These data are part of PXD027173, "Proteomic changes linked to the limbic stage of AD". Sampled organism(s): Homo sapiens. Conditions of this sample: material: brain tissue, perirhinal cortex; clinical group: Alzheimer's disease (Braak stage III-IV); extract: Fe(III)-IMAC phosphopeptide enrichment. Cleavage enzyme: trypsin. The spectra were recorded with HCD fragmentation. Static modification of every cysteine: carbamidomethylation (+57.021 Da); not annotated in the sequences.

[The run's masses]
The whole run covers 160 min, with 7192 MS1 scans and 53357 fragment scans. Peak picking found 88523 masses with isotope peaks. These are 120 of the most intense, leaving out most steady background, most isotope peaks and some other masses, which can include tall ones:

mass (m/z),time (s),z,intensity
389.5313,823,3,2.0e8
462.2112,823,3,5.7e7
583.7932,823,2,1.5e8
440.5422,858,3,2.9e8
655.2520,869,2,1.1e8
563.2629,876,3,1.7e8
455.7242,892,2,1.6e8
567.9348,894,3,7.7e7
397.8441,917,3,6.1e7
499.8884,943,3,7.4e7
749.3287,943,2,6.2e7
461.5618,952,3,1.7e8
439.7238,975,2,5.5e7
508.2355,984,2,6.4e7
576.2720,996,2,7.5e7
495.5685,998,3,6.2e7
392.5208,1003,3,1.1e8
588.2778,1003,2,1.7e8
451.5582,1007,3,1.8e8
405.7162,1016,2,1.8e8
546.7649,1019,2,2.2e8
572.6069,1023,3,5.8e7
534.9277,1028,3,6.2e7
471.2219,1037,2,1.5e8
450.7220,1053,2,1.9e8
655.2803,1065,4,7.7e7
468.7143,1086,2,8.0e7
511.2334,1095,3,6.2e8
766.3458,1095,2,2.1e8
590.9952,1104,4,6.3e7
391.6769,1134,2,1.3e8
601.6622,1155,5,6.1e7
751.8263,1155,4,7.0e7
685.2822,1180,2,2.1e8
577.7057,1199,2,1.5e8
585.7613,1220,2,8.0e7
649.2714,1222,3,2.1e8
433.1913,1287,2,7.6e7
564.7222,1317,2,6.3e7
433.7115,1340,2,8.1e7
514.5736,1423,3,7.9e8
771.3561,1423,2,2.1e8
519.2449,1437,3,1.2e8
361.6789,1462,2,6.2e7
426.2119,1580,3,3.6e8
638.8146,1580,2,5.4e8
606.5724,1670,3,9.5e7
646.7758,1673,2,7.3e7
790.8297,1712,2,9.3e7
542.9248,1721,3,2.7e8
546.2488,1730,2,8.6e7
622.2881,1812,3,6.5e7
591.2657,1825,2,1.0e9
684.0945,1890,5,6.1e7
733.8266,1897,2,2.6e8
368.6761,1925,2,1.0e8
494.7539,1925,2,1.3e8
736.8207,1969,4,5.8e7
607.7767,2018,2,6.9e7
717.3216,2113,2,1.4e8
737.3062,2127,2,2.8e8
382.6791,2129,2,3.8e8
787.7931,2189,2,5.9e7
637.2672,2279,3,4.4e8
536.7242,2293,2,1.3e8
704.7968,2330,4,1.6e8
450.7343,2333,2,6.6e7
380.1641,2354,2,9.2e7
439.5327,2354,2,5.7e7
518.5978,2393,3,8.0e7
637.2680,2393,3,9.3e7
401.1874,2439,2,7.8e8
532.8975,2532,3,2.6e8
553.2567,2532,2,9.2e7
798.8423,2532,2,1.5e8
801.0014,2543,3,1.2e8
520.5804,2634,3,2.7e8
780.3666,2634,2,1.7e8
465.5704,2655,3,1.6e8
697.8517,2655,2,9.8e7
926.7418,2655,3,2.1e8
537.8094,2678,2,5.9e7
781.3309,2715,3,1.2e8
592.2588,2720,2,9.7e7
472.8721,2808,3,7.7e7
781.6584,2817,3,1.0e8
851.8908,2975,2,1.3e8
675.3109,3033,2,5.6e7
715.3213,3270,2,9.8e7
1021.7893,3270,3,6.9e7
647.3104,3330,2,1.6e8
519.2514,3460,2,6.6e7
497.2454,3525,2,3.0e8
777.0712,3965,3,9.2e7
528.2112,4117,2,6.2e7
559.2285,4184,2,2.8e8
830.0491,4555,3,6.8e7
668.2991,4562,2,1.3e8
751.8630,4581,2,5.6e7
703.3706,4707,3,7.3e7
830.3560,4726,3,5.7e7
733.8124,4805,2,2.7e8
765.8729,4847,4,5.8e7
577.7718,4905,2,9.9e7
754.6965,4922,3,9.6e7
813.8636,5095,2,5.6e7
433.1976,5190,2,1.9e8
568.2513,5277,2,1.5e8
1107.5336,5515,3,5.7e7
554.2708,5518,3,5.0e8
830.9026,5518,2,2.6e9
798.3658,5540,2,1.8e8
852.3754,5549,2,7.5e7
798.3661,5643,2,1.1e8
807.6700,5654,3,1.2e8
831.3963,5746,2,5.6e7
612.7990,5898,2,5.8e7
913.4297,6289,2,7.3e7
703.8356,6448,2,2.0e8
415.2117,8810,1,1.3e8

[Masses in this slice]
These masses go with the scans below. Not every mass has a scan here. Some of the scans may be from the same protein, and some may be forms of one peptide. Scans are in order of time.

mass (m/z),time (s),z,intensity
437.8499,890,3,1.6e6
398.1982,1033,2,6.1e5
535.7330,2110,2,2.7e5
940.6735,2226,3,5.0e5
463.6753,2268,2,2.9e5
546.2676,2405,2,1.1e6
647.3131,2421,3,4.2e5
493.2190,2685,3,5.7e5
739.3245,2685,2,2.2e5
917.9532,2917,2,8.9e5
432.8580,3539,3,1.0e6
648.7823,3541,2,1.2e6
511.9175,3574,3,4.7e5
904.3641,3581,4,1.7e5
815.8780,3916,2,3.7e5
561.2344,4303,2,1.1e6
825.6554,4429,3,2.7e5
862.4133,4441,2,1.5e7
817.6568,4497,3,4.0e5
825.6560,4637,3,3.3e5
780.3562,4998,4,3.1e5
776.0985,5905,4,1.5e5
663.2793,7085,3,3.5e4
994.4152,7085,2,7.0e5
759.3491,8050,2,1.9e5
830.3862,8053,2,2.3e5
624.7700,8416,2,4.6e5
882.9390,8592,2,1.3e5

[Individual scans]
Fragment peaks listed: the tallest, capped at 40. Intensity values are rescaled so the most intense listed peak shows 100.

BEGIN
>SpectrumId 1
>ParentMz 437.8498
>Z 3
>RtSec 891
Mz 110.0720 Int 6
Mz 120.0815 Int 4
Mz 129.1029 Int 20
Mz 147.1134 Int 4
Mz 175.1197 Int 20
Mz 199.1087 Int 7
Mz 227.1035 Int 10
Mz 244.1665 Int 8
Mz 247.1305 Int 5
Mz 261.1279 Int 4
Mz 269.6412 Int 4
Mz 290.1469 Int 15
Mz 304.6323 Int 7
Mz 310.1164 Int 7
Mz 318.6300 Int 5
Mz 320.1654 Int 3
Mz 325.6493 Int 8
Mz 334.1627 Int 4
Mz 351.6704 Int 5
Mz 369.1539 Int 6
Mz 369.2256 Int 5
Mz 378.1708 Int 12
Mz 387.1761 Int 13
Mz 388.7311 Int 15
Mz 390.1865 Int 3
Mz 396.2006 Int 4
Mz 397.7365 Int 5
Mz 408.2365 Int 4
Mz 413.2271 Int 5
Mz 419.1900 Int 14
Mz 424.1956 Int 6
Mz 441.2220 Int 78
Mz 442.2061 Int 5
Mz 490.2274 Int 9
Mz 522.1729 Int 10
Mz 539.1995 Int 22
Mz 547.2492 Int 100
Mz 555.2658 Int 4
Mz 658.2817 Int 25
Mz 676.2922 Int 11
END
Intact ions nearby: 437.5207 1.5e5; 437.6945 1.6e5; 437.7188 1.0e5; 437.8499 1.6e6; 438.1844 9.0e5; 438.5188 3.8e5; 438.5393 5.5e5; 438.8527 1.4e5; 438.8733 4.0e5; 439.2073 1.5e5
Matched peaks: y1 = 175.12, y2 = 290.15, y3 = 419.19, y4 = 490.23, y5 = 547.25, y6 = 676.29, y7^2 = 387.18, b4 = 539.20, b5^2 = 318.63, y6-H2O = 658.28, y7-H2O^2 = 378.17, b4-H3PO4 = 441.22, b4-NH3 = 522.17, b5-H3PO4^2 = 269.64, b5-NH3^2 = 310.12, b6-H3PO4^2 = 334.16, int(PE-CO) = 199.11, int(PE) = 227.10
Best candidate: TRS[Phospho]NPEGAEDR (toss-up, 50%); T[Phospho]RSNPEGAEDR (toss-up, 45%)
Same sequence; the site is what is uncertain.
Source protein: BRISC and BRCA1-A complex member 1 (BABAM1, Q9NWV8)

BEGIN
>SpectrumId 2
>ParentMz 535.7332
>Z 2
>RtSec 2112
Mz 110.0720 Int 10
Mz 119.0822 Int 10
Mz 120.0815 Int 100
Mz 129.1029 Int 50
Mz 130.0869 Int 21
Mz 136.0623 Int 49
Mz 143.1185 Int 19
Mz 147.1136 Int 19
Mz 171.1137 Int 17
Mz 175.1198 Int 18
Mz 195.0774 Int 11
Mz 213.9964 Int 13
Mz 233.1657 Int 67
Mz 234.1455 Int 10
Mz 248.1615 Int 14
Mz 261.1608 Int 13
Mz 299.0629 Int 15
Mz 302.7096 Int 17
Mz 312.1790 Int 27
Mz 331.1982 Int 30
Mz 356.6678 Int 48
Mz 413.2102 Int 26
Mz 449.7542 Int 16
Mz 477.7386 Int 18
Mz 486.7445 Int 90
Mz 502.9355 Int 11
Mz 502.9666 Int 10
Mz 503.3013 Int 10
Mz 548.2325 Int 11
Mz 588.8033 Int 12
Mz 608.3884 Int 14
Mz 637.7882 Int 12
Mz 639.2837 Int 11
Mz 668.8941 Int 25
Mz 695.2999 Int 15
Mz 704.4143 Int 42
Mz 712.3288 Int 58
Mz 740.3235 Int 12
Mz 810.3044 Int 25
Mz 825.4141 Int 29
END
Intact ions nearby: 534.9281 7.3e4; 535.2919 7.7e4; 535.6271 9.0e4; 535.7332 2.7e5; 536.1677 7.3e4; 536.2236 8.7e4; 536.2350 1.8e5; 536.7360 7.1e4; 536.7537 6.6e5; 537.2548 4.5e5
Matched peaks: y1 = 147.11, y2 = 248.16, y6 = 810.30, b2 = 261.16, y1-H2O = 129.10, y1-NH3 = 130.09, y6-H3PO4 = 712.33, y6-H3PO4^2 = 356.67, y7-H3PO4 = 825.41, y7-H3PO4^2 = 413.21, a2 = 233.17, precursor-H3PO4^2 = 486.74, imm H = 110.07, imm F = 120.08
Best candidate: FLS[Phospho]EEHTK (very likely, 95%)
Source protein: Solute carrier family 7 member 14 (SLC7A14, Q8TBB6)

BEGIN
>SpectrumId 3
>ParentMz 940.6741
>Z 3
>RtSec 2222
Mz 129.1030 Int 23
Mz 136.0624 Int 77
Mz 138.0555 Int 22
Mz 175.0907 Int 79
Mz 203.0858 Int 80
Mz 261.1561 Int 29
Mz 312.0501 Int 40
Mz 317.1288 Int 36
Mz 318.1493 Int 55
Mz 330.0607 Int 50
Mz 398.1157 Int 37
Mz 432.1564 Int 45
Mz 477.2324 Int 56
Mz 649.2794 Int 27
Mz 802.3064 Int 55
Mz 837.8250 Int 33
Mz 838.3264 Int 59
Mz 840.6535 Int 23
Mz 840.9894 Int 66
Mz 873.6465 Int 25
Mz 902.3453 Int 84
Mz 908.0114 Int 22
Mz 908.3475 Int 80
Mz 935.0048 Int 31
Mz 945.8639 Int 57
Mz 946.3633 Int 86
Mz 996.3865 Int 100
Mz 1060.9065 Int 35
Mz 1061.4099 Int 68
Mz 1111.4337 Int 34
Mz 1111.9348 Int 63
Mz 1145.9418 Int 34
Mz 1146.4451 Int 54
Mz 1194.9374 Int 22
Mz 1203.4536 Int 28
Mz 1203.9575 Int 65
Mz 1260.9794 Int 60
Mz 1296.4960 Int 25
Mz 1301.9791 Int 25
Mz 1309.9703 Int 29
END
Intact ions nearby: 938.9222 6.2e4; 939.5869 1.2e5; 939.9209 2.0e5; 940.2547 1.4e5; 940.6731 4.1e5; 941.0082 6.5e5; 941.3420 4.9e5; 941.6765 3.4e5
Matched peaks: y2 = 261.16, y4 = 477.23, y6 = 649.28, y14^2 = 802.31, y15^2 = 837.83, y16^2 = 902.35, y17^2 = 945.86, y18^2 = 996.39, y19^2 = 1060.91, y20^2 = 1111.43, y21^2 = 1194.94, b2 = 203.09, b3 = 317.13, b4 = 432.16, y1-H2O = 129.10, y21-H3PO4^2 = 1145.94, y22-H3PO4^2 = 1203.45, a2 = 175.09, precursor-H3PO4^3 = 908.01, precursor-NH3^3 = 935.00, y15^2+i = 838.33, y17^2+i = 946.36, y19^2+i = 1061.41, y20^2+i = 1111.93, y21-H3PO4^2+i = 1146.45, y22-H3PO4^2+i = 1203.96
Best candidate: MANDS[Phospho]TETSEAGEEEEDHEGDSENK (very likely, 90%); MANDST[Phospho]ETSEAGEEEEDHEGDSENK (long shot, 5%)
Same sequence; the site is what is uncertain.
Source protein: Synaptic vesicle membrane protein VAT-1 homolog-like (VAT1L, Q9HCJ6)

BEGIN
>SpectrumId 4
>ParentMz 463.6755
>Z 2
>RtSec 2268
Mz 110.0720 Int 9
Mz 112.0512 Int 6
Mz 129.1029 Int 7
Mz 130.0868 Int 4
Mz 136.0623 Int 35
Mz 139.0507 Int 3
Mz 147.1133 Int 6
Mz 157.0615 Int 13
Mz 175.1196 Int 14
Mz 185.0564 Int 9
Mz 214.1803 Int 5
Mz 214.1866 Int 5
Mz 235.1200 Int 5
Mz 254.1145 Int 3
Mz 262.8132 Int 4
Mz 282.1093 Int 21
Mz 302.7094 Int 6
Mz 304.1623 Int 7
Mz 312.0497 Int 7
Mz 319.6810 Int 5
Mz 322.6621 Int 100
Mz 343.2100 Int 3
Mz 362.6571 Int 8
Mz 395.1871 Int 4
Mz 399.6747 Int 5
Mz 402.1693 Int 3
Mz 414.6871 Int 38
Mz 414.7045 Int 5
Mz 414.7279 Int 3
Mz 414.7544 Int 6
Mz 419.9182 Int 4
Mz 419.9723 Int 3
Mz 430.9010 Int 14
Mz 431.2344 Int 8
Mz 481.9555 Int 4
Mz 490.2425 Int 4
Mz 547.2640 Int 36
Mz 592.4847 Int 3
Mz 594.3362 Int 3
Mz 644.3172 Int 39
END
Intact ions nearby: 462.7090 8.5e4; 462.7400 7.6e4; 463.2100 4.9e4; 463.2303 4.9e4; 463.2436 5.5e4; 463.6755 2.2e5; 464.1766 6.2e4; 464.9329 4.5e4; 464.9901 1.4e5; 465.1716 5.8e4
Matched peaks: y1 = 175.12, y2 = 304.16, y3 = 490.24, y4 = 547.26, y5 = 644.32, y5^2 = 322.66, b2-H3PO4 = 185.06, b3-H3PO4 = 282.11, precursor-H3PO4^2 = 414.69
Best candidate: S[Phospho]DPGWER (near certain, 99%)
Source protein: Misshapen-like kinase 1 (MINK1, Q8N4C8)

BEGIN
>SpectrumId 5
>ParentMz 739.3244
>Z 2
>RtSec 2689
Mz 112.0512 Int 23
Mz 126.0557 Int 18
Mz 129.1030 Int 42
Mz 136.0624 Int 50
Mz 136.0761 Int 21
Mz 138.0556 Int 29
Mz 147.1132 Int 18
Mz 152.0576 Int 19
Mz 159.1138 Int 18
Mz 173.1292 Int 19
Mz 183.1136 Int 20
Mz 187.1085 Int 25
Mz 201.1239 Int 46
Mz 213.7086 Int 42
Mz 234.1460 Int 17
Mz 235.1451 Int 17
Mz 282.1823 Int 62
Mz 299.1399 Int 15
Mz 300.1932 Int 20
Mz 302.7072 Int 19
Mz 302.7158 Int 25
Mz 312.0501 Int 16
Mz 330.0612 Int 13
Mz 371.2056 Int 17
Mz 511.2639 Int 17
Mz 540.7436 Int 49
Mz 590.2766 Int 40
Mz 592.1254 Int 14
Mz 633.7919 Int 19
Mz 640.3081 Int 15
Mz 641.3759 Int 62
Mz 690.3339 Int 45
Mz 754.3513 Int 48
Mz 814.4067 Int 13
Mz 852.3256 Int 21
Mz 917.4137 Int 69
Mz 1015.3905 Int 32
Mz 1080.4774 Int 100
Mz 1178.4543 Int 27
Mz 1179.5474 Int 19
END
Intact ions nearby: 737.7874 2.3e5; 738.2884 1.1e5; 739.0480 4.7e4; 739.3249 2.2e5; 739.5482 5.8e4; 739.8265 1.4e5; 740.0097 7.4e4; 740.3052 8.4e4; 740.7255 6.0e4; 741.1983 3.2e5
Matched peaks: y1 = 147.11, y3 = 371.21, y7 = 852.33, y8 = 1015.39, y9 = 1178.45, b2 = 201.12, b3 = 300.19, y1-H2O = 129.10, y5-H3PO4 = 511.26, y6-H3PO4 = 640.31, y7-H3PO4 = 754.35, y8-H3PO4 = 917.41, y9-H3PO4 = 1080.48, y9-H3PO4^2 = 540.74, y10-H3PO4 = 1179.55, y10-H3PO4^2 = 590.28, y11-H3PO4^2 = 633.79, b2-H2O = 183.11, b3-H2O = 282.18, a2 = 173.13, precursor-H3PO4^2 = 690.33, int(SV-CO) = 159.11, int(SV) = 187.11, imm Y = 136.08
Best candidate: ISVYYNEAS[Phospho]SHK (very likely, 95%)
Source protein: Tubulin beta-3 chain (TUBB3, Q13509)

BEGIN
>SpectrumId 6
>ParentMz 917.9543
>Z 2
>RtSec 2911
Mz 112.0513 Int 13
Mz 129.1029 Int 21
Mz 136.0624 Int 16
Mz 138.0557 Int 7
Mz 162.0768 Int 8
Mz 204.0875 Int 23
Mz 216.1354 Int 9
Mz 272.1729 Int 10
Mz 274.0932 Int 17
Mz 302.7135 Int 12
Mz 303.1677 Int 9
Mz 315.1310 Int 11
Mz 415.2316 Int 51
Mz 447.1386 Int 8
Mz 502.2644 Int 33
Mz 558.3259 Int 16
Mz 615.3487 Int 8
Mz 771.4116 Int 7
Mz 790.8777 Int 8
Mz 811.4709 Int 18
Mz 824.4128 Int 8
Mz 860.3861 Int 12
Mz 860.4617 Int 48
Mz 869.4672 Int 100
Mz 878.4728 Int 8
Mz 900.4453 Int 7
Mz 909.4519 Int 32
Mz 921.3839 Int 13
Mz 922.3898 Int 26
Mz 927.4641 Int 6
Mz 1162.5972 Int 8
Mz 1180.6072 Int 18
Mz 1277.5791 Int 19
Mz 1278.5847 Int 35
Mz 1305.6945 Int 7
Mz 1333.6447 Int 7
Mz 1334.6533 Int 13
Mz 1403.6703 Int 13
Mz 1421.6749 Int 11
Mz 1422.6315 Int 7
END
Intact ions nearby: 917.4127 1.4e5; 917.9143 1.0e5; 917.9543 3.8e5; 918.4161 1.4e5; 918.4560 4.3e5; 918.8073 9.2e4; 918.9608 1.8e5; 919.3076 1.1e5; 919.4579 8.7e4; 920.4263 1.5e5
Matched peaks: y4 = 415.23, y5 = 502.26, y6 = 615.35, y8 = 811.47, y12 = 1277.58, b6 = 558.33, b13 = 1333.64, a2 = 129.10, int(SSK) = 303.17
Best candidate: VGVSSKPDSS[Phospho]PVLSPGNK (likely, 70%); VGVSSKPDS[Phospho]SPVLSPGNK (long shot, 20%)
Same sequence; the site is what is uncertain.
Source protein: Misshapen-like kinase 1 (MINK1, Q8N4C8)

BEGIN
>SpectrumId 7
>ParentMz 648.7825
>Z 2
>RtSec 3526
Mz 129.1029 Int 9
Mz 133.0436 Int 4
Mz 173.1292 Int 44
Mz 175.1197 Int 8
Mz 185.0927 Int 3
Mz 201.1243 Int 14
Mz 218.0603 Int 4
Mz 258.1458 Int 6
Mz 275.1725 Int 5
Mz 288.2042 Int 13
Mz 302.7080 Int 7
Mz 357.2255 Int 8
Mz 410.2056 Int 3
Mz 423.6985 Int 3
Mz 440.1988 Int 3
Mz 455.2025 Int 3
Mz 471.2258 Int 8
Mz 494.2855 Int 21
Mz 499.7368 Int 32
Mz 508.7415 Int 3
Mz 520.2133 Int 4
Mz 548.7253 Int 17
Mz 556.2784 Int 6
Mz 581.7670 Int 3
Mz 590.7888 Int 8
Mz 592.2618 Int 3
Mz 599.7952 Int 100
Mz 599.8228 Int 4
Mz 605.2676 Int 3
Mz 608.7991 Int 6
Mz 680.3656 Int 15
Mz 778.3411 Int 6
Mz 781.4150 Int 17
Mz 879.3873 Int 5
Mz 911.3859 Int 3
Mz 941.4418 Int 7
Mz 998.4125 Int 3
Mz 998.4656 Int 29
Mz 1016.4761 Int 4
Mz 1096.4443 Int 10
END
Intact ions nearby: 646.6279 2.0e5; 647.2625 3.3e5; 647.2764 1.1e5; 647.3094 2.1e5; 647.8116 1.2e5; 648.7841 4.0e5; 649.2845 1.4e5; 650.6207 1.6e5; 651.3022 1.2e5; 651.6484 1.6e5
Matched peaks: y1 = 175.12, y2 = 288.20, y3 = 455.20, y4 = 592.26, y5 = 778.34, y6 = 879.39, y6^2 = 440.20, y7^2 = 520.21, y8 = 1096.44, y8^2 = 548.73, y9^2 = 605.27, b2 = 201.12, b3 = 258.15, y3-H3PO4 = 357.23, y4-H3PO4 = 494.29, y5-H3PO4 = 680.37, y6-H3PO4 = 781.42, y7-H3PO4 = 941.44, y7-H3PO4^2 = 471.23, y8-H3PO4 = 998.47, y8-H3PO4^2 = 499.74, y9-H3PO4^2 = 556.28, b8-H3PO4 = 911.39, a2 = 173.13, precursor-H3PO4^2 = 599.80, int(GC) = 218.06, imm C(cam) = 133.04
Best candidate: SLGCTWHS[Phospho]LR (near certain, 99%)
Source protein: Interferon-inducible double-stranded RNA-dependent protein kinase activator A (PRKRA, O75569)

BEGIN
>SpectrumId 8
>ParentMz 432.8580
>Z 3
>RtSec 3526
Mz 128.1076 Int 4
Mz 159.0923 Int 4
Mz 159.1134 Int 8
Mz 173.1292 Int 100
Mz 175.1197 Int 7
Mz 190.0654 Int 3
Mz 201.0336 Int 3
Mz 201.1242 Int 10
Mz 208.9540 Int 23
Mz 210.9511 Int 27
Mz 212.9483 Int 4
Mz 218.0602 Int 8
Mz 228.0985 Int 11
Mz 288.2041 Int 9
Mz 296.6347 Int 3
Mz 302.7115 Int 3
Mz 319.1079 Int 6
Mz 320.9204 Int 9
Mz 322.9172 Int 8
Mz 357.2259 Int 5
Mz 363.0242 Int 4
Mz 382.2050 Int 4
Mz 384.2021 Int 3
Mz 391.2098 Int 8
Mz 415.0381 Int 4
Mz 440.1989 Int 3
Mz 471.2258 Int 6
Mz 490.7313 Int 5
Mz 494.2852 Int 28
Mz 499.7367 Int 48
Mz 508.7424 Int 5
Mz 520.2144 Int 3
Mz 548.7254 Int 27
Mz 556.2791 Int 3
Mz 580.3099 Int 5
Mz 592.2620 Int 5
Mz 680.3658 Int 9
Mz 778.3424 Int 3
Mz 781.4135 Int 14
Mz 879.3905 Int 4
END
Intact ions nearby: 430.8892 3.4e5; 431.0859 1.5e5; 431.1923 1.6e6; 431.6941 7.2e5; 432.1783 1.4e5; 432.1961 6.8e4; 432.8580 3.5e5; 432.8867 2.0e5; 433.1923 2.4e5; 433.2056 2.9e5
Same neutral mass as scan 7, at another charge and at about the same time. Shared peaks include that scan's y1, y2, y4, y5, y6, y6^2, y7^2 and y8^2.
Matched peaks: y1 = 175.12, y2 = 288.20, y4 = 592.26, y4^2 = 296.63, y5 = 778.34, y6 = 879.39, y6^2 = 440.20, y7^2 = 520.21, y8^2 = 548.73, b2 = 201.12, y3-H3PO4 = 357.23, y4-H3PO4 = 494.29, y5-H3PO4 = 680.37, y6-H3PO4 = 781.41, y6-H3PO4^2 = 391.21, y7-H3PO4^2 = 471.23, y8-H3PO4^2 = 499.74, y9-H3PO4^2 = 556.28, a2 = 173.13, int(GC-CO) = 190.07, int(GC) = 218.06, int(GCT) = 319.11, imm W = 159.09
Best candidate: SLGCTWHS[Phospho]LR (near certain, 99%)
Source protein: Interferon-inducible double-stranded RNA-dependent protein kinase activator A (PRKRA, O75569)

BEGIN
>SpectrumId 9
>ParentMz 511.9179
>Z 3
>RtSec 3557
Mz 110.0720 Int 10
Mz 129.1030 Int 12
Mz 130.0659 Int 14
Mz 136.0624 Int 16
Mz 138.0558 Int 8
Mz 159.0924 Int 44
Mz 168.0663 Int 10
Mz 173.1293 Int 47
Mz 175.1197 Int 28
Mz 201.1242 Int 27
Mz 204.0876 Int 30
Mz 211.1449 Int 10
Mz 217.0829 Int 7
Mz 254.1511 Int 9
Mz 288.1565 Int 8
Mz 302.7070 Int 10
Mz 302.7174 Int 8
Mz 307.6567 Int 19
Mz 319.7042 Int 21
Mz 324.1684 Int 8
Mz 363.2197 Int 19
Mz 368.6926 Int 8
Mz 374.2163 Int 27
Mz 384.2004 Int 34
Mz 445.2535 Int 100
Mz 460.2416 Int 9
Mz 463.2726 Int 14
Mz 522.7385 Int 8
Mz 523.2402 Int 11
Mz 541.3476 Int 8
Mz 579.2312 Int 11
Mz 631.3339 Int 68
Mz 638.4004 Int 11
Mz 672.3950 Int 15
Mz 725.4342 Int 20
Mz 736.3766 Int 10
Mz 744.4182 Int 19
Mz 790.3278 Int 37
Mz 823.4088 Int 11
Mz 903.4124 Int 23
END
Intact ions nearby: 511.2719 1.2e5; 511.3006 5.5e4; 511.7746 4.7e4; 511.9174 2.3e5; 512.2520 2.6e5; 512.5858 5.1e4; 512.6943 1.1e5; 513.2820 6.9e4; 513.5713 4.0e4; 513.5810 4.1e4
Matched peaks: y1 = 175.12, y3 = 374.22, y4 = 445.25, y5 = 631.33, y6 = 744.42, b5 = 579.23, b7 = 790.33, b8 = 903.41, y5-NH3^2 = 307.66, b4-H3PO4 = 384.20, imm W = 159.09
Best candidate: SRS[Phospho]APPNLWAAQR (toss-up, 50%); S[Phospho]RSAPPNLWAAQR (toss-up, 45%)
Same sequence; the site is what is uncertain.
Source protein: Bcl2-associated agonist of cell death (BAD, Q92934)

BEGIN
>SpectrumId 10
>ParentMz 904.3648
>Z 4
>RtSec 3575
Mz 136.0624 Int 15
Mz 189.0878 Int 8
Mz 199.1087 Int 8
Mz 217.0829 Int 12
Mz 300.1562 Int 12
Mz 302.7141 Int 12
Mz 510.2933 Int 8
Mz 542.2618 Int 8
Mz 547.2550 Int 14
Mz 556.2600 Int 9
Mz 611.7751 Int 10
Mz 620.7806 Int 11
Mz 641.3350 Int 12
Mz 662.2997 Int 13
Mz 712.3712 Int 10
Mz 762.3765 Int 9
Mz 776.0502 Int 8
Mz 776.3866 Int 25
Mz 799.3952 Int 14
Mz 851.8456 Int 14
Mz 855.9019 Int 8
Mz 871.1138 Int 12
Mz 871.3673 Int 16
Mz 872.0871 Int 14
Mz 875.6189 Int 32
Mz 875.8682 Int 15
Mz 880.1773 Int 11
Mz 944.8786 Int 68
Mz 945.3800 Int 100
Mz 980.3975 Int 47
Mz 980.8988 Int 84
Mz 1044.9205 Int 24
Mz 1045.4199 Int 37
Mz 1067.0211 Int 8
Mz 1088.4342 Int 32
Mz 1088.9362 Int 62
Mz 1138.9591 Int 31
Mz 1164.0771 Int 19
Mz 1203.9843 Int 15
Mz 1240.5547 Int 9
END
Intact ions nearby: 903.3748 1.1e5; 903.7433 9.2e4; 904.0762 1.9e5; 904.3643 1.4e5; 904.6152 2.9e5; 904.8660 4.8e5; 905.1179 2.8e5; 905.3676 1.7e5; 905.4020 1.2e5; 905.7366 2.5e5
Matched peaks: y6 = 762.38, y14^2 = 851.85, y16^2 = 944.88, y17^2 = 980.40, y18^2 = 1044.92, y19^2 = 1088.43, y20^2 = 1138.96, b2 = 199.11, b3 = 300.16, b5 = 510.29, b6 = 641.34, b7 = 712.37, b12-H3PO4 = 1240.55, y16^2+i = 945.38, y17^2+i = 980.90, y18^2+i = 1045.42, y19^2+i = 1088.94
Best candidate: TPTPLMANDS[Phospho]TETSEAGEEEEDHEGDSENKER (likely, 75%); TPTPLMANDST[Phospho]ETSEAGEEEEDHEGDSENKER (long shot, 15%)
Same sequence; the site is what is uncertain.
Source protein: Synaptic vesicle membrane protein VAT-1 homolog-like (VAT1L, Q9HCJ6)

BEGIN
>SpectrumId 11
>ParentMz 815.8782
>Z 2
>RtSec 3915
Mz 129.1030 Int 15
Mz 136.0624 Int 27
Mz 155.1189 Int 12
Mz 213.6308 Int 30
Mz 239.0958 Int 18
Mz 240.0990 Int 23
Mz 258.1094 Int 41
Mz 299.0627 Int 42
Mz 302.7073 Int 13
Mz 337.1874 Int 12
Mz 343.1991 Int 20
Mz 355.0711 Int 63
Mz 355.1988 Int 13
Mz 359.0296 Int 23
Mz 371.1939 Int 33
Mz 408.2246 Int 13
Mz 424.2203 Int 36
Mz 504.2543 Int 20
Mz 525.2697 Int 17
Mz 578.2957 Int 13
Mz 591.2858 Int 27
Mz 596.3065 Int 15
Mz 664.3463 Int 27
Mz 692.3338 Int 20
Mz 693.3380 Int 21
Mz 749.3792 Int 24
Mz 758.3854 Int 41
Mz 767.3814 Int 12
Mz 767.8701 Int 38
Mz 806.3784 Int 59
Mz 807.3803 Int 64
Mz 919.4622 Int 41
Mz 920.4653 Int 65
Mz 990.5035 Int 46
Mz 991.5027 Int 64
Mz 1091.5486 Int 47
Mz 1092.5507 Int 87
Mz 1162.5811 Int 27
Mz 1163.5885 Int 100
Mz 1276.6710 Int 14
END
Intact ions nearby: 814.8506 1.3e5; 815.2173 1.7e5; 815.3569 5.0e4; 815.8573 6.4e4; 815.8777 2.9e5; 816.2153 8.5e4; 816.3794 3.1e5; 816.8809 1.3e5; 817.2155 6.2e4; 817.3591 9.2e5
Matched peaks: y6 = 504.25, y7 = 591.29, y8 = 692.33, y9 = 806.38, y10 = 919.46, y11 = 990.50, y12 = 1091.55, y13 = 1162.58, b3-H3PO4 = 258.11, b4-H3PO4 = 371.19
Best candidate: TSS[Phospho]IATALNTSGAGGSR (toss-up, 45%); TS[Phospho]SIATALNTSGAGGSR (long shot, 35%); T[Phospho]SSIATALNTSGAGGSR (long shot, 20%)
Same sequence; the site is what is uncertain.
Source protein: Misshapen-like kinase 1 (MINK1, Q8N4C8)

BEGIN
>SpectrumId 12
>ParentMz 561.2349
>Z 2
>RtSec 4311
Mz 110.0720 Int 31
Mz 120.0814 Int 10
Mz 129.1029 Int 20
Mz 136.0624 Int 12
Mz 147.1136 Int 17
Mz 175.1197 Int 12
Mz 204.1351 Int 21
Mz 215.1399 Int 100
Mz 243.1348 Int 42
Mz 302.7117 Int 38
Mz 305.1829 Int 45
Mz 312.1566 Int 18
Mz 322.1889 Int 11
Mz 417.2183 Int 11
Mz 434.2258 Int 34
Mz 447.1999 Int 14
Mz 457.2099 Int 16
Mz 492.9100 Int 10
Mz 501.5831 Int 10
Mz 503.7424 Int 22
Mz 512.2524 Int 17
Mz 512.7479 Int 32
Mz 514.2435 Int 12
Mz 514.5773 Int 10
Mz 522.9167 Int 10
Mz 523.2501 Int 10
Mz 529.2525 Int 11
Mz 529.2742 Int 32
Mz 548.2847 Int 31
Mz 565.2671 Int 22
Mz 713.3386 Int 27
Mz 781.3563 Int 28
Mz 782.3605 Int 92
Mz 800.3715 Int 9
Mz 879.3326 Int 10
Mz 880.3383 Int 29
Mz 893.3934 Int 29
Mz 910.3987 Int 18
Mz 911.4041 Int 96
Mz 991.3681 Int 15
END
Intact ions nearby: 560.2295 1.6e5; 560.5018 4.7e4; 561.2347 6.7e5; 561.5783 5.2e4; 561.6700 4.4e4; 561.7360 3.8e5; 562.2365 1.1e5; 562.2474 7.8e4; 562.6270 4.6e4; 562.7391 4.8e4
Matched peaks: y1 = 147.11, y2 = 204.14, y3 = 305.18, y4 = 434.23, y5 = 565.27, y7 = 879.33, b2 = 243.13, y1-H2O = 129.10, y7-H3PO4 = 781.36, y8-H3PO4 = 910.40, b3-H3PO4 = 312.16, a2 = 215.14, imm F = 120.08
Best candidate: LES[Phospho]FMETGK (near certain, 99%)
Source protein: Interferon-inducible double-stranded RNA-dependent protein kinase activator A (PRKRA, O75569)

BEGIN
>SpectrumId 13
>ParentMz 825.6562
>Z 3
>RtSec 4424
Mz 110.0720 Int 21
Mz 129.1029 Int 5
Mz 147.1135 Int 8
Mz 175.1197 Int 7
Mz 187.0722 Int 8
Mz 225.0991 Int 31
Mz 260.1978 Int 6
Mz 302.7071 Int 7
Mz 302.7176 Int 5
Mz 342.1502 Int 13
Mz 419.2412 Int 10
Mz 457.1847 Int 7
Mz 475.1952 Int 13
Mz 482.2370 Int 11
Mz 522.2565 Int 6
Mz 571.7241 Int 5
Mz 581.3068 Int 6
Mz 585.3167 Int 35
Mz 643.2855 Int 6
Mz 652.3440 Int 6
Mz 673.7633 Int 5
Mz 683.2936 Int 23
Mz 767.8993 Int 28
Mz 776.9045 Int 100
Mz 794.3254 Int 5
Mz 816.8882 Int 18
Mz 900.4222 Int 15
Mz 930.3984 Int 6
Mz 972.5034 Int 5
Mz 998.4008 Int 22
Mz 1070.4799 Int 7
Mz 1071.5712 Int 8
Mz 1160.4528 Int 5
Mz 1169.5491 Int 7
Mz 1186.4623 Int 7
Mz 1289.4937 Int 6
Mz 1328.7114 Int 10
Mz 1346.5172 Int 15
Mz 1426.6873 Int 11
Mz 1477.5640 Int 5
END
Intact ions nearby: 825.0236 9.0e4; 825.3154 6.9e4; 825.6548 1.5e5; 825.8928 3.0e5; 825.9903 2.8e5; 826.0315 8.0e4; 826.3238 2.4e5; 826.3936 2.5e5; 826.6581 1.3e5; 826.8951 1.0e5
Matched peaks: y1 = 175.12, y3 = 419.24, y5 = 683.29, y5^2 = 342.15, y8 = 998.40, y10 = 1186.46, b2 = 225.10, b4 = 475.20, b6 = 643.29, b9 = 930.40, b11 = 1160.45, b12 = 1289.49, b13 = 1346.52, b13^2 = 673.76, b14 = 1477.56, y5-H3PO4 = 585.32, y6-H2O = 794.33, y8-H3PO4 = 900.42, b4-H2O = 457.18, b11-H2O^2 = 571.72, int(EG) = 187.07, imm H = 110.07
Best candidate: HSSYPAGTEDDEGMGEEPS[Phospho]PFR (near certain, 99%)
Source protein: Bcl2-associated agonist of cell death (BAD, Q92934)

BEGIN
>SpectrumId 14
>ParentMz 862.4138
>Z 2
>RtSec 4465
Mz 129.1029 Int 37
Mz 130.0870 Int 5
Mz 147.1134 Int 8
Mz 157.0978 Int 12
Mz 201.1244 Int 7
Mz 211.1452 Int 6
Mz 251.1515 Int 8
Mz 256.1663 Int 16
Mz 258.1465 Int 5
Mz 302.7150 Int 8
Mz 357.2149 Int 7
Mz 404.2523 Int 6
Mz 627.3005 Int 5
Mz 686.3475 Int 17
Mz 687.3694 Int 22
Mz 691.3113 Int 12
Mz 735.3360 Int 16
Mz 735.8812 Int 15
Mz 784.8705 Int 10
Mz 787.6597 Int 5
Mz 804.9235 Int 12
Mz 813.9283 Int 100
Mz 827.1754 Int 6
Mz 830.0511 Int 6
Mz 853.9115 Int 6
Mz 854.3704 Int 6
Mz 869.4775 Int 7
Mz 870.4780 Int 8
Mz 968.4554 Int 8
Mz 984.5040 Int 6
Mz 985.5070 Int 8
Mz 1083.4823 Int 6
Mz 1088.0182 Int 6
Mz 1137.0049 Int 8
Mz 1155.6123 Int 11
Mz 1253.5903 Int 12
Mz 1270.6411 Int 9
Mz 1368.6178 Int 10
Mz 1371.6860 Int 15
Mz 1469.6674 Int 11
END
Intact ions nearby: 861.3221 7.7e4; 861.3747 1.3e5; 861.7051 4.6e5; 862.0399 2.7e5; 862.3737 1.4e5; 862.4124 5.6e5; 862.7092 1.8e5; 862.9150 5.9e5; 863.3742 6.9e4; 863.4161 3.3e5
Matched peaks: y1 = 147.11, b2 = 201.12, b3 = 258.15, b4 = 357.21, y1-H2O = 129.10, y1-NH3 = 130.09, precursor-NH3^2 = 853.91
Best candidate: LSGVQYQQHS[Phospho]QALGK (toss-up, 55%)
Source protein: Appetite-regulating hormone (GHRL, Q9UBU3), if the peptide is right

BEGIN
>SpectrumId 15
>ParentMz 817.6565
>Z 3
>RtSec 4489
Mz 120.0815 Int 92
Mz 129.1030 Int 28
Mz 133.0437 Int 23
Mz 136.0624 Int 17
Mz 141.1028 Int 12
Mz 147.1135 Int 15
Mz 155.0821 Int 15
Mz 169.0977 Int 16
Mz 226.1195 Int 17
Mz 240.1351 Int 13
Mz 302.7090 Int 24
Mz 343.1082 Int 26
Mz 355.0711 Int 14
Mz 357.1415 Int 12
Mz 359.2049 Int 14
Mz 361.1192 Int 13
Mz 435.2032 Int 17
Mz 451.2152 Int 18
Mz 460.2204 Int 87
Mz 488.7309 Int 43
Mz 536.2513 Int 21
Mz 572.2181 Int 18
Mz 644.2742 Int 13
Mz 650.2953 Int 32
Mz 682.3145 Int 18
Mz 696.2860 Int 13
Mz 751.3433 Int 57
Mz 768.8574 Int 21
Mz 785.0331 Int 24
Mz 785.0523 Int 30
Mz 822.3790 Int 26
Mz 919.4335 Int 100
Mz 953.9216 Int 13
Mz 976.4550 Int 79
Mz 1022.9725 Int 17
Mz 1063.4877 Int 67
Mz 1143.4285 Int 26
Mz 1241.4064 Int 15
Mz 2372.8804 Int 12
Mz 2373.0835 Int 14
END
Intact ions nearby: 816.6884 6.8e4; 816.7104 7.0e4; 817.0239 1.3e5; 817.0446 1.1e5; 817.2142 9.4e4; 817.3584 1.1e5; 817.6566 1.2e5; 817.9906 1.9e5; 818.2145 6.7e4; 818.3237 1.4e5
Matched peaks: y1 = 147.11, y4 = 435.20, y5 = 536.25, y6 = 650.30, y7 = 751.34, y8 = 822.38, y9 = 919.43, y9^2 = 460.22, y10 = 976.46, y10^2 = 488.73, y11 = 1063.49, b3 = 361.12, b6 = 644.27, b11 = 1241.41, y1-H2O = 129.10, y9-H2O^2 = 451.22, b3-H2O = 343.11, b11-H3PO4 = 1143.43, int(PA-CO) = 141.10, int(GP) = 155.08, int(PA) = 169.10, int(GPA) = 226.12, imm F = 120.08, imm C(cam) = 133.04
Best candidate: EACSPVS[Phospho]EGDEFSGPATNTCGAK (likely, 75%); EACS[Phospho]PVSEGDEFSGPATNTCGAK (long shot, 25%)
Same sequence; the site is what is uncertain.
Source protein: Solute carrier family 7 member 14 (SLC7A14, Q8TBB6)

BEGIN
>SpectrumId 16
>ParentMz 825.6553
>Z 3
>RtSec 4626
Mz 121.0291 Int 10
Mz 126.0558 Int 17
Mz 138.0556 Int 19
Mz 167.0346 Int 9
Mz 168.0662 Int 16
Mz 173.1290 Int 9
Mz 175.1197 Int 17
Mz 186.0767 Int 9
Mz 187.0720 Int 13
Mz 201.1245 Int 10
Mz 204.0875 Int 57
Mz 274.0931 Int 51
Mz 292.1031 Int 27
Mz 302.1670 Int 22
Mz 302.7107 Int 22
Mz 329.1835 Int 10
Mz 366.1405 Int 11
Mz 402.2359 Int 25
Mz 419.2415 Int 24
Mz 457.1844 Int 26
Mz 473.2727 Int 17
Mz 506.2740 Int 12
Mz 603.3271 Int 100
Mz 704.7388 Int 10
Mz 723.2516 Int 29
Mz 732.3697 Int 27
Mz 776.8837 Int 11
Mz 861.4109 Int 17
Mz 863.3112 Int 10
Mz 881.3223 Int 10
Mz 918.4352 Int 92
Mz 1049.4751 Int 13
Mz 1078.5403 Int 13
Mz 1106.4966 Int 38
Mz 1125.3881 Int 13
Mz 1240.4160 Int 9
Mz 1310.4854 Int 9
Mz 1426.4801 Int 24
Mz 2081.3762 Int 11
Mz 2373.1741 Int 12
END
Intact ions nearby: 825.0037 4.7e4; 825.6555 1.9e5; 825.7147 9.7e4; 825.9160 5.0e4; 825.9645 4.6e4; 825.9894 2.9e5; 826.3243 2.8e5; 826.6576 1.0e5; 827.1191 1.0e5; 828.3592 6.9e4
Matched peaks: y1 = 175.12, y3 = 419.24, y4 = 506.27, y5 = 603.33, y5^2 = 302.17, y6 = 732.37, y7 = 861.41, y8 = 918.44, y9 = 1049.48, y10 = 1106.50, b6 = 723.25, b8 = 881.32, b10 = 1125.39, b11 = 1240.42, b13 = 1426.48, b4-H3PO4 = 457.18, b8-H2O = 863.31, b13-H2O^2 = 704.74, int(EG) = 187.07
Best candidate: HS[Phospho]SYPAGTEDDEGMGEEPSPFR (toss-up, 50%); HSS[Phospho]YPAGTEDDEGMGEEPSPFR (toss-up, 40%); HSSY[Phospho]PAGTEDDEGMGEEPSPFR (long shot, 10%)
Same sequence; the site is what is uncertain.
Source protein: Bcl2-associated agonist of cell death (BAD, Q92934)

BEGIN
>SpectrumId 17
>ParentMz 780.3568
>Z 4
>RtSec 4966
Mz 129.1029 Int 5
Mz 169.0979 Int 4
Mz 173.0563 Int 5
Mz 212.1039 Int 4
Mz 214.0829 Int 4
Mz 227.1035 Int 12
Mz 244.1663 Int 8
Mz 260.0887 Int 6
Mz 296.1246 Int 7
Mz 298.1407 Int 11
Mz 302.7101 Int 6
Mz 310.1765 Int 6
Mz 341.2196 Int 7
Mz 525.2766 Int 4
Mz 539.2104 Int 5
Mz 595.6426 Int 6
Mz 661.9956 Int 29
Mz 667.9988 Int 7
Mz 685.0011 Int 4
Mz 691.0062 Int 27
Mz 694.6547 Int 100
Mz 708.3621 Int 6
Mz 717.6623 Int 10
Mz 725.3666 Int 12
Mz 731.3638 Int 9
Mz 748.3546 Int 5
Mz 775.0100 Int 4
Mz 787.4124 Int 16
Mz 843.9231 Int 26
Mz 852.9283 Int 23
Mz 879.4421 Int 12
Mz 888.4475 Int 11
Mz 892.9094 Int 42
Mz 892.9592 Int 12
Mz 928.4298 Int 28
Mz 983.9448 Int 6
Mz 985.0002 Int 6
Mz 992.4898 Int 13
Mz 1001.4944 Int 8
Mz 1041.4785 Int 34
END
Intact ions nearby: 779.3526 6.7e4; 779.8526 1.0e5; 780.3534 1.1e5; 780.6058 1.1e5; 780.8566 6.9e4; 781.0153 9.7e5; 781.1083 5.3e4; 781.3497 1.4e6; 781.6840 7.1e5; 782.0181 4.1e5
Matched peaks: y2 = 244.17, y3 = 341.22, y14^2 = 787.41, y14^3 = 525.28, y16^2 = 892.96, y16^3 = 595.64, y18^2 = 985.00, y20^3 = 708.36, y1-H2O = 129.10
Best candidate: QNSDPTS[Phospho]EGPGPSPNPPAWVRPDNEAPPK (long shot, 20%); QNS[Phospho]DPTSEGPGPSPNPPAWVRPDNEAPPK (long shot, 20%); QNSDPT[Phospho]SEGPGPSPNPPAWVRPDNEAPPK (long shot, 10%); QNSDPTSEGPGPS[Phospho]PNPPAWVRPDNEAPPK (long shot, 10%)
Same sequence; the site is what is uncertain.
Source protein: Misshapen-like kinase 1 (MINK1, Q8N4C8), if the peptide is right

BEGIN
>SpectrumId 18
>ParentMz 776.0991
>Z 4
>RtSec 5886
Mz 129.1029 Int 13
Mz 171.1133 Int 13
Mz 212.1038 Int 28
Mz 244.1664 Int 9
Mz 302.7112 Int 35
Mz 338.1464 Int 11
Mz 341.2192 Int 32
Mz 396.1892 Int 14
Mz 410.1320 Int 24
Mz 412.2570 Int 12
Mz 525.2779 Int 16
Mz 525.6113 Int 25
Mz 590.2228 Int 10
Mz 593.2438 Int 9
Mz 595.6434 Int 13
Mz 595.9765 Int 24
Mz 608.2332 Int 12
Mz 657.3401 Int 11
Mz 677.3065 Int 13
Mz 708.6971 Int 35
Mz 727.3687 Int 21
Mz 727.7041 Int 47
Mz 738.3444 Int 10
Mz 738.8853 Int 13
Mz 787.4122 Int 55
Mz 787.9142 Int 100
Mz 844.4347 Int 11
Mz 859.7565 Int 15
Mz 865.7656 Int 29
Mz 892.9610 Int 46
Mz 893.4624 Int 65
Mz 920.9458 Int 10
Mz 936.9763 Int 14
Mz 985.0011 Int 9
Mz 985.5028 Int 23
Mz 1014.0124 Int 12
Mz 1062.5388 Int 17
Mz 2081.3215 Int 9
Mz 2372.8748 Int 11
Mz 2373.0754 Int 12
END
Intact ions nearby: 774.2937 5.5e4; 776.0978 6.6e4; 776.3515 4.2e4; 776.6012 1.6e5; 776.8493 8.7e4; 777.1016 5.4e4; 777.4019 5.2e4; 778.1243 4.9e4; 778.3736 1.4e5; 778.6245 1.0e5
Matched peaks: y2 = 244.17, y3 = 341.22, y3^2 = 171.11, y4 = 412.26, y13^2 = 738.89, y14^2 = 787.41, y14^3 = 525.28, y15^2 = 844.43, y16^2 = 892.96, y16^3 = 595.64, y18^2 = 985.00, y21^3 = 727.37, y1-H2O = 129.10, b4-H3PO4 = 410.13, b6-H3PO4 = 608.23, int(GPG) = 212.10, int(PSPN) = 396.19, y14^3+i = 525.61, y16^3+i = 595.98, y21^3+i = 727.70, y14^2+i = 787.91, y16^2+i = 893.46
Best candidate: [Gln->pyro-Glu]-QNS[Phospho]DPTSEGPGPSPNPPAWVRPDNEAPPK (likely, 70%); [Gln->pyro-Glu]-QNSDPTS[Phospho]EGPGPSPNPPAWVRPDNEAPPK (long shot, 10%); [Gln->pyro-Glu]-QNSDPT[Phospho]SEGPGPSPNPPAWVRPDNEAPPK (long shot, 5%)
Same sequence; the site is what is uncertain.
Source protein: Misshapen-like kinase 1 (MINK1, Q8N4C8)

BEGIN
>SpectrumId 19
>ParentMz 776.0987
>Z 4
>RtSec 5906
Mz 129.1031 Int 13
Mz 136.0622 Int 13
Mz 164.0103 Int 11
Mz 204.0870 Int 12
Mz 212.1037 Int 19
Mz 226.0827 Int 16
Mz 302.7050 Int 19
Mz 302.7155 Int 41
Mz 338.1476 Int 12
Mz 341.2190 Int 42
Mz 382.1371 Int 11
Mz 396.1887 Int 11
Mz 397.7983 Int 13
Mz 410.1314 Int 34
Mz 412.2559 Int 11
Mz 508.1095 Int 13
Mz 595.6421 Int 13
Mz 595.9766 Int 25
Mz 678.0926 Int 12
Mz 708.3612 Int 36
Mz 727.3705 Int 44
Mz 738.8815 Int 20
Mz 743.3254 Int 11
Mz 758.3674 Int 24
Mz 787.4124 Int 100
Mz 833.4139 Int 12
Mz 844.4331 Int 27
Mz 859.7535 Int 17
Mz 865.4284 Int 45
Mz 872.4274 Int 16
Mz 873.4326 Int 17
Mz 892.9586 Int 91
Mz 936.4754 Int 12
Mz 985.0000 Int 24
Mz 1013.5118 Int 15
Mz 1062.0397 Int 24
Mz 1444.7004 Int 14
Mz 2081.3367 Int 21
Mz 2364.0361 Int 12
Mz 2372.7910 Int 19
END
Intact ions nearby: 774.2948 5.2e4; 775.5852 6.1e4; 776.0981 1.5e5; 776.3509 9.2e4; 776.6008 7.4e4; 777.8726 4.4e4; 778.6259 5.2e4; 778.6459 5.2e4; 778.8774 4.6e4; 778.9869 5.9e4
Matched peaks: y3 = 341.22, y4 = 412.26, y13^2 = 738.88, y14^2 = 787.41, y15^2 = 844.43, y16^2 = 892.96, y16^3 = 595.64, y17^2 = 936.48, y18^2 = 985.00, y19^2 = 1013.51, y20^2 = 1062.04, y20^3 = 708.36, y21^3 = 727.37, y25^3 = 865.43, b2 = 226.08, b4 = 508.11, y1-H2O = 129.10, b4-H3PO4 = 410.13, int(PN) = 212.10, int(PSPN) = 396.19, y16^3+i = 595.98
Best candidate: [Gln->pyro-Glu]-QNS[Phospho]DPTSEGPGPSPNPPAWVRPDNEAPPK (very likely, 85%)
Source protein: Misshapen-like kinase 1 (MINK1, Q8N4C8)

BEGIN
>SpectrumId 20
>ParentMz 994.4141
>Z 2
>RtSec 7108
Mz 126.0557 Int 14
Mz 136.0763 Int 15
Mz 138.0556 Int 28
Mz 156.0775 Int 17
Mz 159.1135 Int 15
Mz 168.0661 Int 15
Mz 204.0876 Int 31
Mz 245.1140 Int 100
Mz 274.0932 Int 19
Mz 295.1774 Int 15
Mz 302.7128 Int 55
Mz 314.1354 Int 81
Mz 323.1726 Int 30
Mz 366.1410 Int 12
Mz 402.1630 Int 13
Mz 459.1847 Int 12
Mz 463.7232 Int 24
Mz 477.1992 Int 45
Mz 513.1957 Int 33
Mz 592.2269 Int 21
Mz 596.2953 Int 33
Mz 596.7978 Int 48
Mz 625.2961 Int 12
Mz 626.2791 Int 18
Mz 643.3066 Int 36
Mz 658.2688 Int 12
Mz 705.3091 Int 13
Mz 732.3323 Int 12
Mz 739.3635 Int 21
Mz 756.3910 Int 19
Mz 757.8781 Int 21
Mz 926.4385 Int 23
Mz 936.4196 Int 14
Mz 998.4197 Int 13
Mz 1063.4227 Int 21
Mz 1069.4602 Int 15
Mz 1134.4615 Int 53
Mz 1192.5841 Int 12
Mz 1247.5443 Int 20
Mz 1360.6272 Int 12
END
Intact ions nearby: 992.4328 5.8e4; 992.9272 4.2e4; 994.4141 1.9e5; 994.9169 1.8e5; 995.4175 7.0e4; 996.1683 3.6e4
Matched peaks: y2 = 245.11, b4 = 459.18, b6 = 643.31, b7 = 756.39, y3-H3PO4 = 314.14, y4-H3PO4 = 477.20, y5-H3PO4 = 592.23, y6-H3PO4 = 705.31, y9-H3PO4 = 1063.42, y10-H3PO4 = 1134.46, y11-H3PO4 = 1247.54, y12-H3PO4 = 1360.63, b5-NH3 = 513.20, b6-H2O = 625.30, b6-NH3 = 626.28, b7-NH3 = 739.36, int(NSEA) = 402.16, imm Y = 136.08
Best candidate: QNSEALIANDELDYS[Phospho]PE (near certain, 99%)
Source protein: Solute carrier family 7 member 14 (SLC7A14, Q8TBB6)

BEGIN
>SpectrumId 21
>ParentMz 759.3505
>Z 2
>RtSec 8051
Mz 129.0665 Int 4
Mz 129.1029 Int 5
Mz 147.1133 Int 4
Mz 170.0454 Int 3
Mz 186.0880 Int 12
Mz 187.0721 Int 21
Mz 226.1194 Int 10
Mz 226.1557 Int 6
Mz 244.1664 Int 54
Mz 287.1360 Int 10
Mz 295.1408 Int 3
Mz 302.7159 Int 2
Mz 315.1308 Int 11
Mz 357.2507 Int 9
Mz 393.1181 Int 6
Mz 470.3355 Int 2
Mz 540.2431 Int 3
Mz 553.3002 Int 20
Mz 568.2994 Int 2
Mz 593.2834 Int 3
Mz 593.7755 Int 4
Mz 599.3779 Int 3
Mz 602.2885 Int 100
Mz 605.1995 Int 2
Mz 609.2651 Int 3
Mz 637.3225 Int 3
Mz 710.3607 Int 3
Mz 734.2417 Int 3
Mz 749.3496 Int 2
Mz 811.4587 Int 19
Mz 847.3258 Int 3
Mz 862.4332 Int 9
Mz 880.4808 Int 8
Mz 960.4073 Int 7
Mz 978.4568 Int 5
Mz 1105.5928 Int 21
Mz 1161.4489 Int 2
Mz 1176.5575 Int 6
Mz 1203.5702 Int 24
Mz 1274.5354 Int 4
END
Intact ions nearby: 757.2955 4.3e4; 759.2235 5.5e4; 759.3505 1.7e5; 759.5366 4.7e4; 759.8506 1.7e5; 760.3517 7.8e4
Matched peaks: y1 = 147.11, y2 = 244.17, y3 = 357.25, y4 = 470.34, y5 = 599.38, y7 = 811.46, y8 = 978.46, y10 = 1203.57, y10^2 = 602.29, b2 = 129.07, b3 = 186.09, b4 = 315.13, b6 = 540.24, b11 = 1161.45, b12 = 1274.54, y1-H2O = 129.10, y2-H2O = 226.16, y8-H3PO4 = 880.48, y10-H3PO4 = 1105.59, y10-H3PO4^2 = 553.30, y10-H2O^2 = 593.28, y10-NH3^2 = 593.78, b7-H3PO4 = 609.27, b12-H3PO4 = 1176.56, a4 = 287.14, precursor-H3PO4^2 = 710.36, int(GE) = 187.07, int(PQ) = 226.12, int(PQS[Phospho]) = 393.12, int(PDELL) = 568.30, int(PQS[Phospho]PD) = 605.20, int(PQS[Phospho]PDE) = 734.24
Best candidate: GAGEPQS[Phospho]PDELLPK (near certain, 99%)
Source protein: Mitochondrial import receptor subunit TOM22 homolog (TOMM22, Q9NS69)

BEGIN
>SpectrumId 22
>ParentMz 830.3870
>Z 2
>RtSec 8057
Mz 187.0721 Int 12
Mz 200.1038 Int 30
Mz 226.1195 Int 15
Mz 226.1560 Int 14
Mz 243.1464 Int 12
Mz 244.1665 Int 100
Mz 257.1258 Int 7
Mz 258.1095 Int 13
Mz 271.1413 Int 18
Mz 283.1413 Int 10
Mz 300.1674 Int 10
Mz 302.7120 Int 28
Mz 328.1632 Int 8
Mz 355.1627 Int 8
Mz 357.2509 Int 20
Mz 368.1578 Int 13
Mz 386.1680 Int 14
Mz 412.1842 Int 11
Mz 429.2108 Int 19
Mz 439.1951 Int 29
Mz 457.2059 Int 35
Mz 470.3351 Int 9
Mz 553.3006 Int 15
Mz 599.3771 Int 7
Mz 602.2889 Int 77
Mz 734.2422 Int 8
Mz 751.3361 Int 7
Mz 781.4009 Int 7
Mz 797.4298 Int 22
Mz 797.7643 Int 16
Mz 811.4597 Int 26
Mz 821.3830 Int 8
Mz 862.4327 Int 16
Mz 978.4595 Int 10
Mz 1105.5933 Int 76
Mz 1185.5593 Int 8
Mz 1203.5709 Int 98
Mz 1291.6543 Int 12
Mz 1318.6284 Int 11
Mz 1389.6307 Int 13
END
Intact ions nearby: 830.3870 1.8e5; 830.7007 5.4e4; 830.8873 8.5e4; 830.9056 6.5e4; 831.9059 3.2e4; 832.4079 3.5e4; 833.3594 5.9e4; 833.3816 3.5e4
Against scan 21, this peptide measures about 142.07 Da heavier. Recurring here: that scan's y2, y3, y4, y5, y7, y8, y10 and y10^2. Shifted by that mass: that scan's b2 to 271.14 (b4 here), b3 to 328.16 (b5 here), b4 to 457.21 (b6 here).
Matched peaks: y2 = 244.17, y3 = 357.25, y4 = 470.34, y5 = 599.38, y7 = 811.46, y8 = 978.46, y10 = 1203.57, y10^2 = 602.29, y12 = 1389.63, b3 = 200.10, b4 = 271.14, b5 = 328.16, b6 = 457.21, y2-H2O = 226.16, y10-H3PO4 = 1105.59, y10-H2O = 1185.56, y10-H3PO4^2 = 553.30, y12-H3PO4 = 1291.65, b6-H2O = 439.20, b9-H3PO4 = 751.34, b14-H3PO4 = 1318.63, a4 = 243.15, a5 = 300.17, a6 = 429.21, precursor-H3PO4^2 = 781.40, precursor-H2O^2 = 821.38, int(GE) = 187.07, int(PQ) = 226.12, int(AGAG) = 257.13, int(AGE) = 258.11, int(EPQ) = 355.16, int(GEPQ) = 412.18, int(PQS[Phospho]PDE) = 734.24
Best candidate: AAGAGEPQS[Phospho]PDELLPK (near certain, 99%)
Source protein: Mitochondrial import receptor subunit TOM22 homolog (TOMM22, Q9NS69)

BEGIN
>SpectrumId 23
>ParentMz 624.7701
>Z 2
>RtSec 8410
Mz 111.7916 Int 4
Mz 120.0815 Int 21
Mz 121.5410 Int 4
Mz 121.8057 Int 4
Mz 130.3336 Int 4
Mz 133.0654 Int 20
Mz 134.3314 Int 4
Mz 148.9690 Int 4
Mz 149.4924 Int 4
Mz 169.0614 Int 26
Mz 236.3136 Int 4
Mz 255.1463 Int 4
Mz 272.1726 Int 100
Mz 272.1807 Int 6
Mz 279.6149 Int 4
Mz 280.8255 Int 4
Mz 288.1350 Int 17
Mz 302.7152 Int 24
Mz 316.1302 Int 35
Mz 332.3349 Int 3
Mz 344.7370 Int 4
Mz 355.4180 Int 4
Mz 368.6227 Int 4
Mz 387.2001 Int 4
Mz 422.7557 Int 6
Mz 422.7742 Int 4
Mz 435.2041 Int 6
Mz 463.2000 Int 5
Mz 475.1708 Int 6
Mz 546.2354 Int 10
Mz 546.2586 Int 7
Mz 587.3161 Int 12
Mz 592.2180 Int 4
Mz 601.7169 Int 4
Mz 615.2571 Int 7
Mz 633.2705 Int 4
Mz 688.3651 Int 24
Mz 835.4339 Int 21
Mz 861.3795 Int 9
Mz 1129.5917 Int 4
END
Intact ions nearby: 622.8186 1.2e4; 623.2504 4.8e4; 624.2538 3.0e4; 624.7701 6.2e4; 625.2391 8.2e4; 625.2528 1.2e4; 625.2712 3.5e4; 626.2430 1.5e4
Matched peaks: y2 = 272.17, y3 = 387.20, y5 = 587.32, y6 = 688.37, y7 = 835.43, y2-NH3 = 255.15, b2-H3PO4 = 169.06, b3-H3PO4 = 316.13, b4-H3PO4 = 463.20, imm F = 120.08
Best candidate: [Acetyl]-S[Phospho]GFFTSLDPR (near certain, 99%)
Source protein: Solute carrier family 7 member 14 (SLC7A14, Q8TBB6)

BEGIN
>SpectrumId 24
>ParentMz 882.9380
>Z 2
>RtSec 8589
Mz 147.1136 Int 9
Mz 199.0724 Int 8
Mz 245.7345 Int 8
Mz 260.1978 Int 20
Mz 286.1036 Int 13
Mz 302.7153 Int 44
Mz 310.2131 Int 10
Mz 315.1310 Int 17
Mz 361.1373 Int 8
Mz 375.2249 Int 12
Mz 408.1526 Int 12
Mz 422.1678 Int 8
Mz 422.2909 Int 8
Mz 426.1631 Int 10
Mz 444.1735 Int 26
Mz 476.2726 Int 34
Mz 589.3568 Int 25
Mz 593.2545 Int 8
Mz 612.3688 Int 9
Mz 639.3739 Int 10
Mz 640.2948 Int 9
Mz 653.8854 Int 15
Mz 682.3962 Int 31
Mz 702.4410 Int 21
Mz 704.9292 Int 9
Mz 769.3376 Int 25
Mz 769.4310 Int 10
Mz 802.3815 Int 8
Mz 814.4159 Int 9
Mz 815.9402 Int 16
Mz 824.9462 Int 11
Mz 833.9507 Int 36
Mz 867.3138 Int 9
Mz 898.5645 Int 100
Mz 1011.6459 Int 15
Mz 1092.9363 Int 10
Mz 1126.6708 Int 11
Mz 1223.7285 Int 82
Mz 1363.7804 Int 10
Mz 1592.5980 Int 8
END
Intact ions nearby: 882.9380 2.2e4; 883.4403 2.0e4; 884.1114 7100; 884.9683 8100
Matched peaks: y1 = 147.11, y2 = 260.20, y3 = 375.22, y4 = 476.27, y5 = 589.36, y6 = 702.44, y8 = 898.56, y9 = 1011.65, y10 = 1126.67, y11 = 1223.73, y11^2 = 612.37, b4 = 361.14, b8 = 867.31, y12-H3PO4^2 = 653.89, y13-H3PO4 = 1363.78, y13-H3PO4^2 = 682.40, y15-H3PO4^2 = 769.43, b2-H2O = 199.07, b3-H2O = 286.10, b5-H3PO4 = 444.17, b8-H3PO4 = 769.34, precursor-H3PO4^2 = 833.95, int(LPV) = 310.21, int(PVLLTD) = 639.37
Best candidate: [Acetyl]-SSSGT[Phospho]PDLPVLLTDLK (near certain, 98%)
Source protein: Aldehyde dehydrogenase 1A1 (ALDH1A1, P00352)

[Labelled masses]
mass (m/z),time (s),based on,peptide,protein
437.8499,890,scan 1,TRS[Phospho]NPEGAEDR (site uncertain),BABAM1
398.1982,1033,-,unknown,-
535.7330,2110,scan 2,FLS[Phospho]EEHTK,SLC7A14
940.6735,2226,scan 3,MANDS[Phospho]TETSEAGEEEEDHEGDSENK (site uncertain),VAT1L
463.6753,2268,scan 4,S[Phospho]DPGWER,MINK1
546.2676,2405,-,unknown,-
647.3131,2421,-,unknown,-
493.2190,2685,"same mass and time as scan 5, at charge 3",ISVYYNEAS[Phospho]SHK,TUBB3
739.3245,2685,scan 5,ISVYYNEAS[Phospho]SHK,TUBB3
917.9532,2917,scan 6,VGVSSKPDSS[Phospho]PVLSPGNK (site uncertain),MINK1
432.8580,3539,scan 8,SLGCTWHS[Phospho]LR,PRKRA
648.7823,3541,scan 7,SLGCTWHS[Phospho]LR,PRKRA
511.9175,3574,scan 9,SRS[Phospho]APPNLWAAQR (site uncertain),BAD
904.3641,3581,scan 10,TPTPLMANDS[Phospho]TETSEAGEEEEDHEGDSENKER (site uncertain),VAT1L
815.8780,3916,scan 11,TSS[Phospho]IATALNTSGAGGSR (site uncertain),MINK1
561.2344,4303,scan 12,LES[Phospho]FMETGK,PRKRA
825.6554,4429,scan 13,HSSYPAGTEDDEGMGEEPS[Phospho]PFR,BAD
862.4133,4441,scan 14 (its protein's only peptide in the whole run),LSGVQYQQHS[Phospho]QALGK (uncertain),"GHRL, if the peptide is right (rests on one peptide)"
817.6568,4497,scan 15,EACSPVS[Phospho]EGDEFSGPATNTCGAK (site uncertain),SLC7A14
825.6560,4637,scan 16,HS[Phospho]SYPAGTEDDEGMGEEPSPFR (site uncertain),BAD
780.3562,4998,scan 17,QNSDPTS[Phospho]EGPGPSPNPPAWVRPDNEAPPK (only a guess),"MINK1, if the peptide is right"
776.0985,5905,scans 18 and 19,[Gln->pyro-Glu]-QNS[Phospho]DPTSEGPGPSPNPPAWVRPDNEAPPK,MINK1
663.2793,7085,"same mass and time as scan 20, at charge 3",QNSEALIANDELDYS[Phospho]PE,SLC7A14
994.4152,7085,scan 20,QNSEALIANDELDYS[Phospho]PE,SLC7A14
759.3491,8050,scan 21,GAGEPQS[Phospho]PDELLPK,TOMM22
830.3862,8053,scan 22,AAGAGEPQS[Phospho]PDELLPK,TOMM22
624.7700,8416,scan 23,[Acetyl]-S[Phospho]GFFTSLDPR,SLC7A14
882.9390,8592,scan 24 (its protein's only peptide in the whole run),[Acetyl]-SSSGT[Phospho]PDLPVLLTDLK,ALDH1A1 (rests on one peptide)

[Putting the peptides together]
- Scans 2, 15, 20 and 23: 4 peptides of Solute carrier family 7 member 14 (SLC7A14, Q8TBB6). These scans cover residues 2-11, 443-450, 462-484 and 755-771 of its 771 residues.
- Scans 3 and 10: 2 peptides of Synaptic vesicle membrane protein VAT-1 homolog-like (VAT1L, Q9HCJ6). These scans cover residues 383-414 of its 419 residues.
- Scans 4, 6, 11, 18 and 19: 4 peptides of Misshapen-like kinase 1 (MINK1, Q8N4C8). These scans cover residues 639-667, 672-688, 740-746 and 769-786 of its 1332 residues. Scan 17 may belong here too.
- Scans 7, 8 and 12: 2 peptides of Interferon-inducible double-stranded RNA-dependent protein kinase activator A (PRKRA, O75569). These scans cover residues 165-173 and 210-219 of its 313 residues.
- Scans 9, 13 and 16: 2 peptides of Bcl2-associated agonist of cell death (BAD, Q92934). These scans cover residues 73-94 and 97-109 of its 168 residues.
- Scans 21 and 22: 2 peptides of Mitochondrial import receptor subunit TOM22 homolog (TOMM22, Q9NS69). These scans cover residues 7-22 of its 142 residues.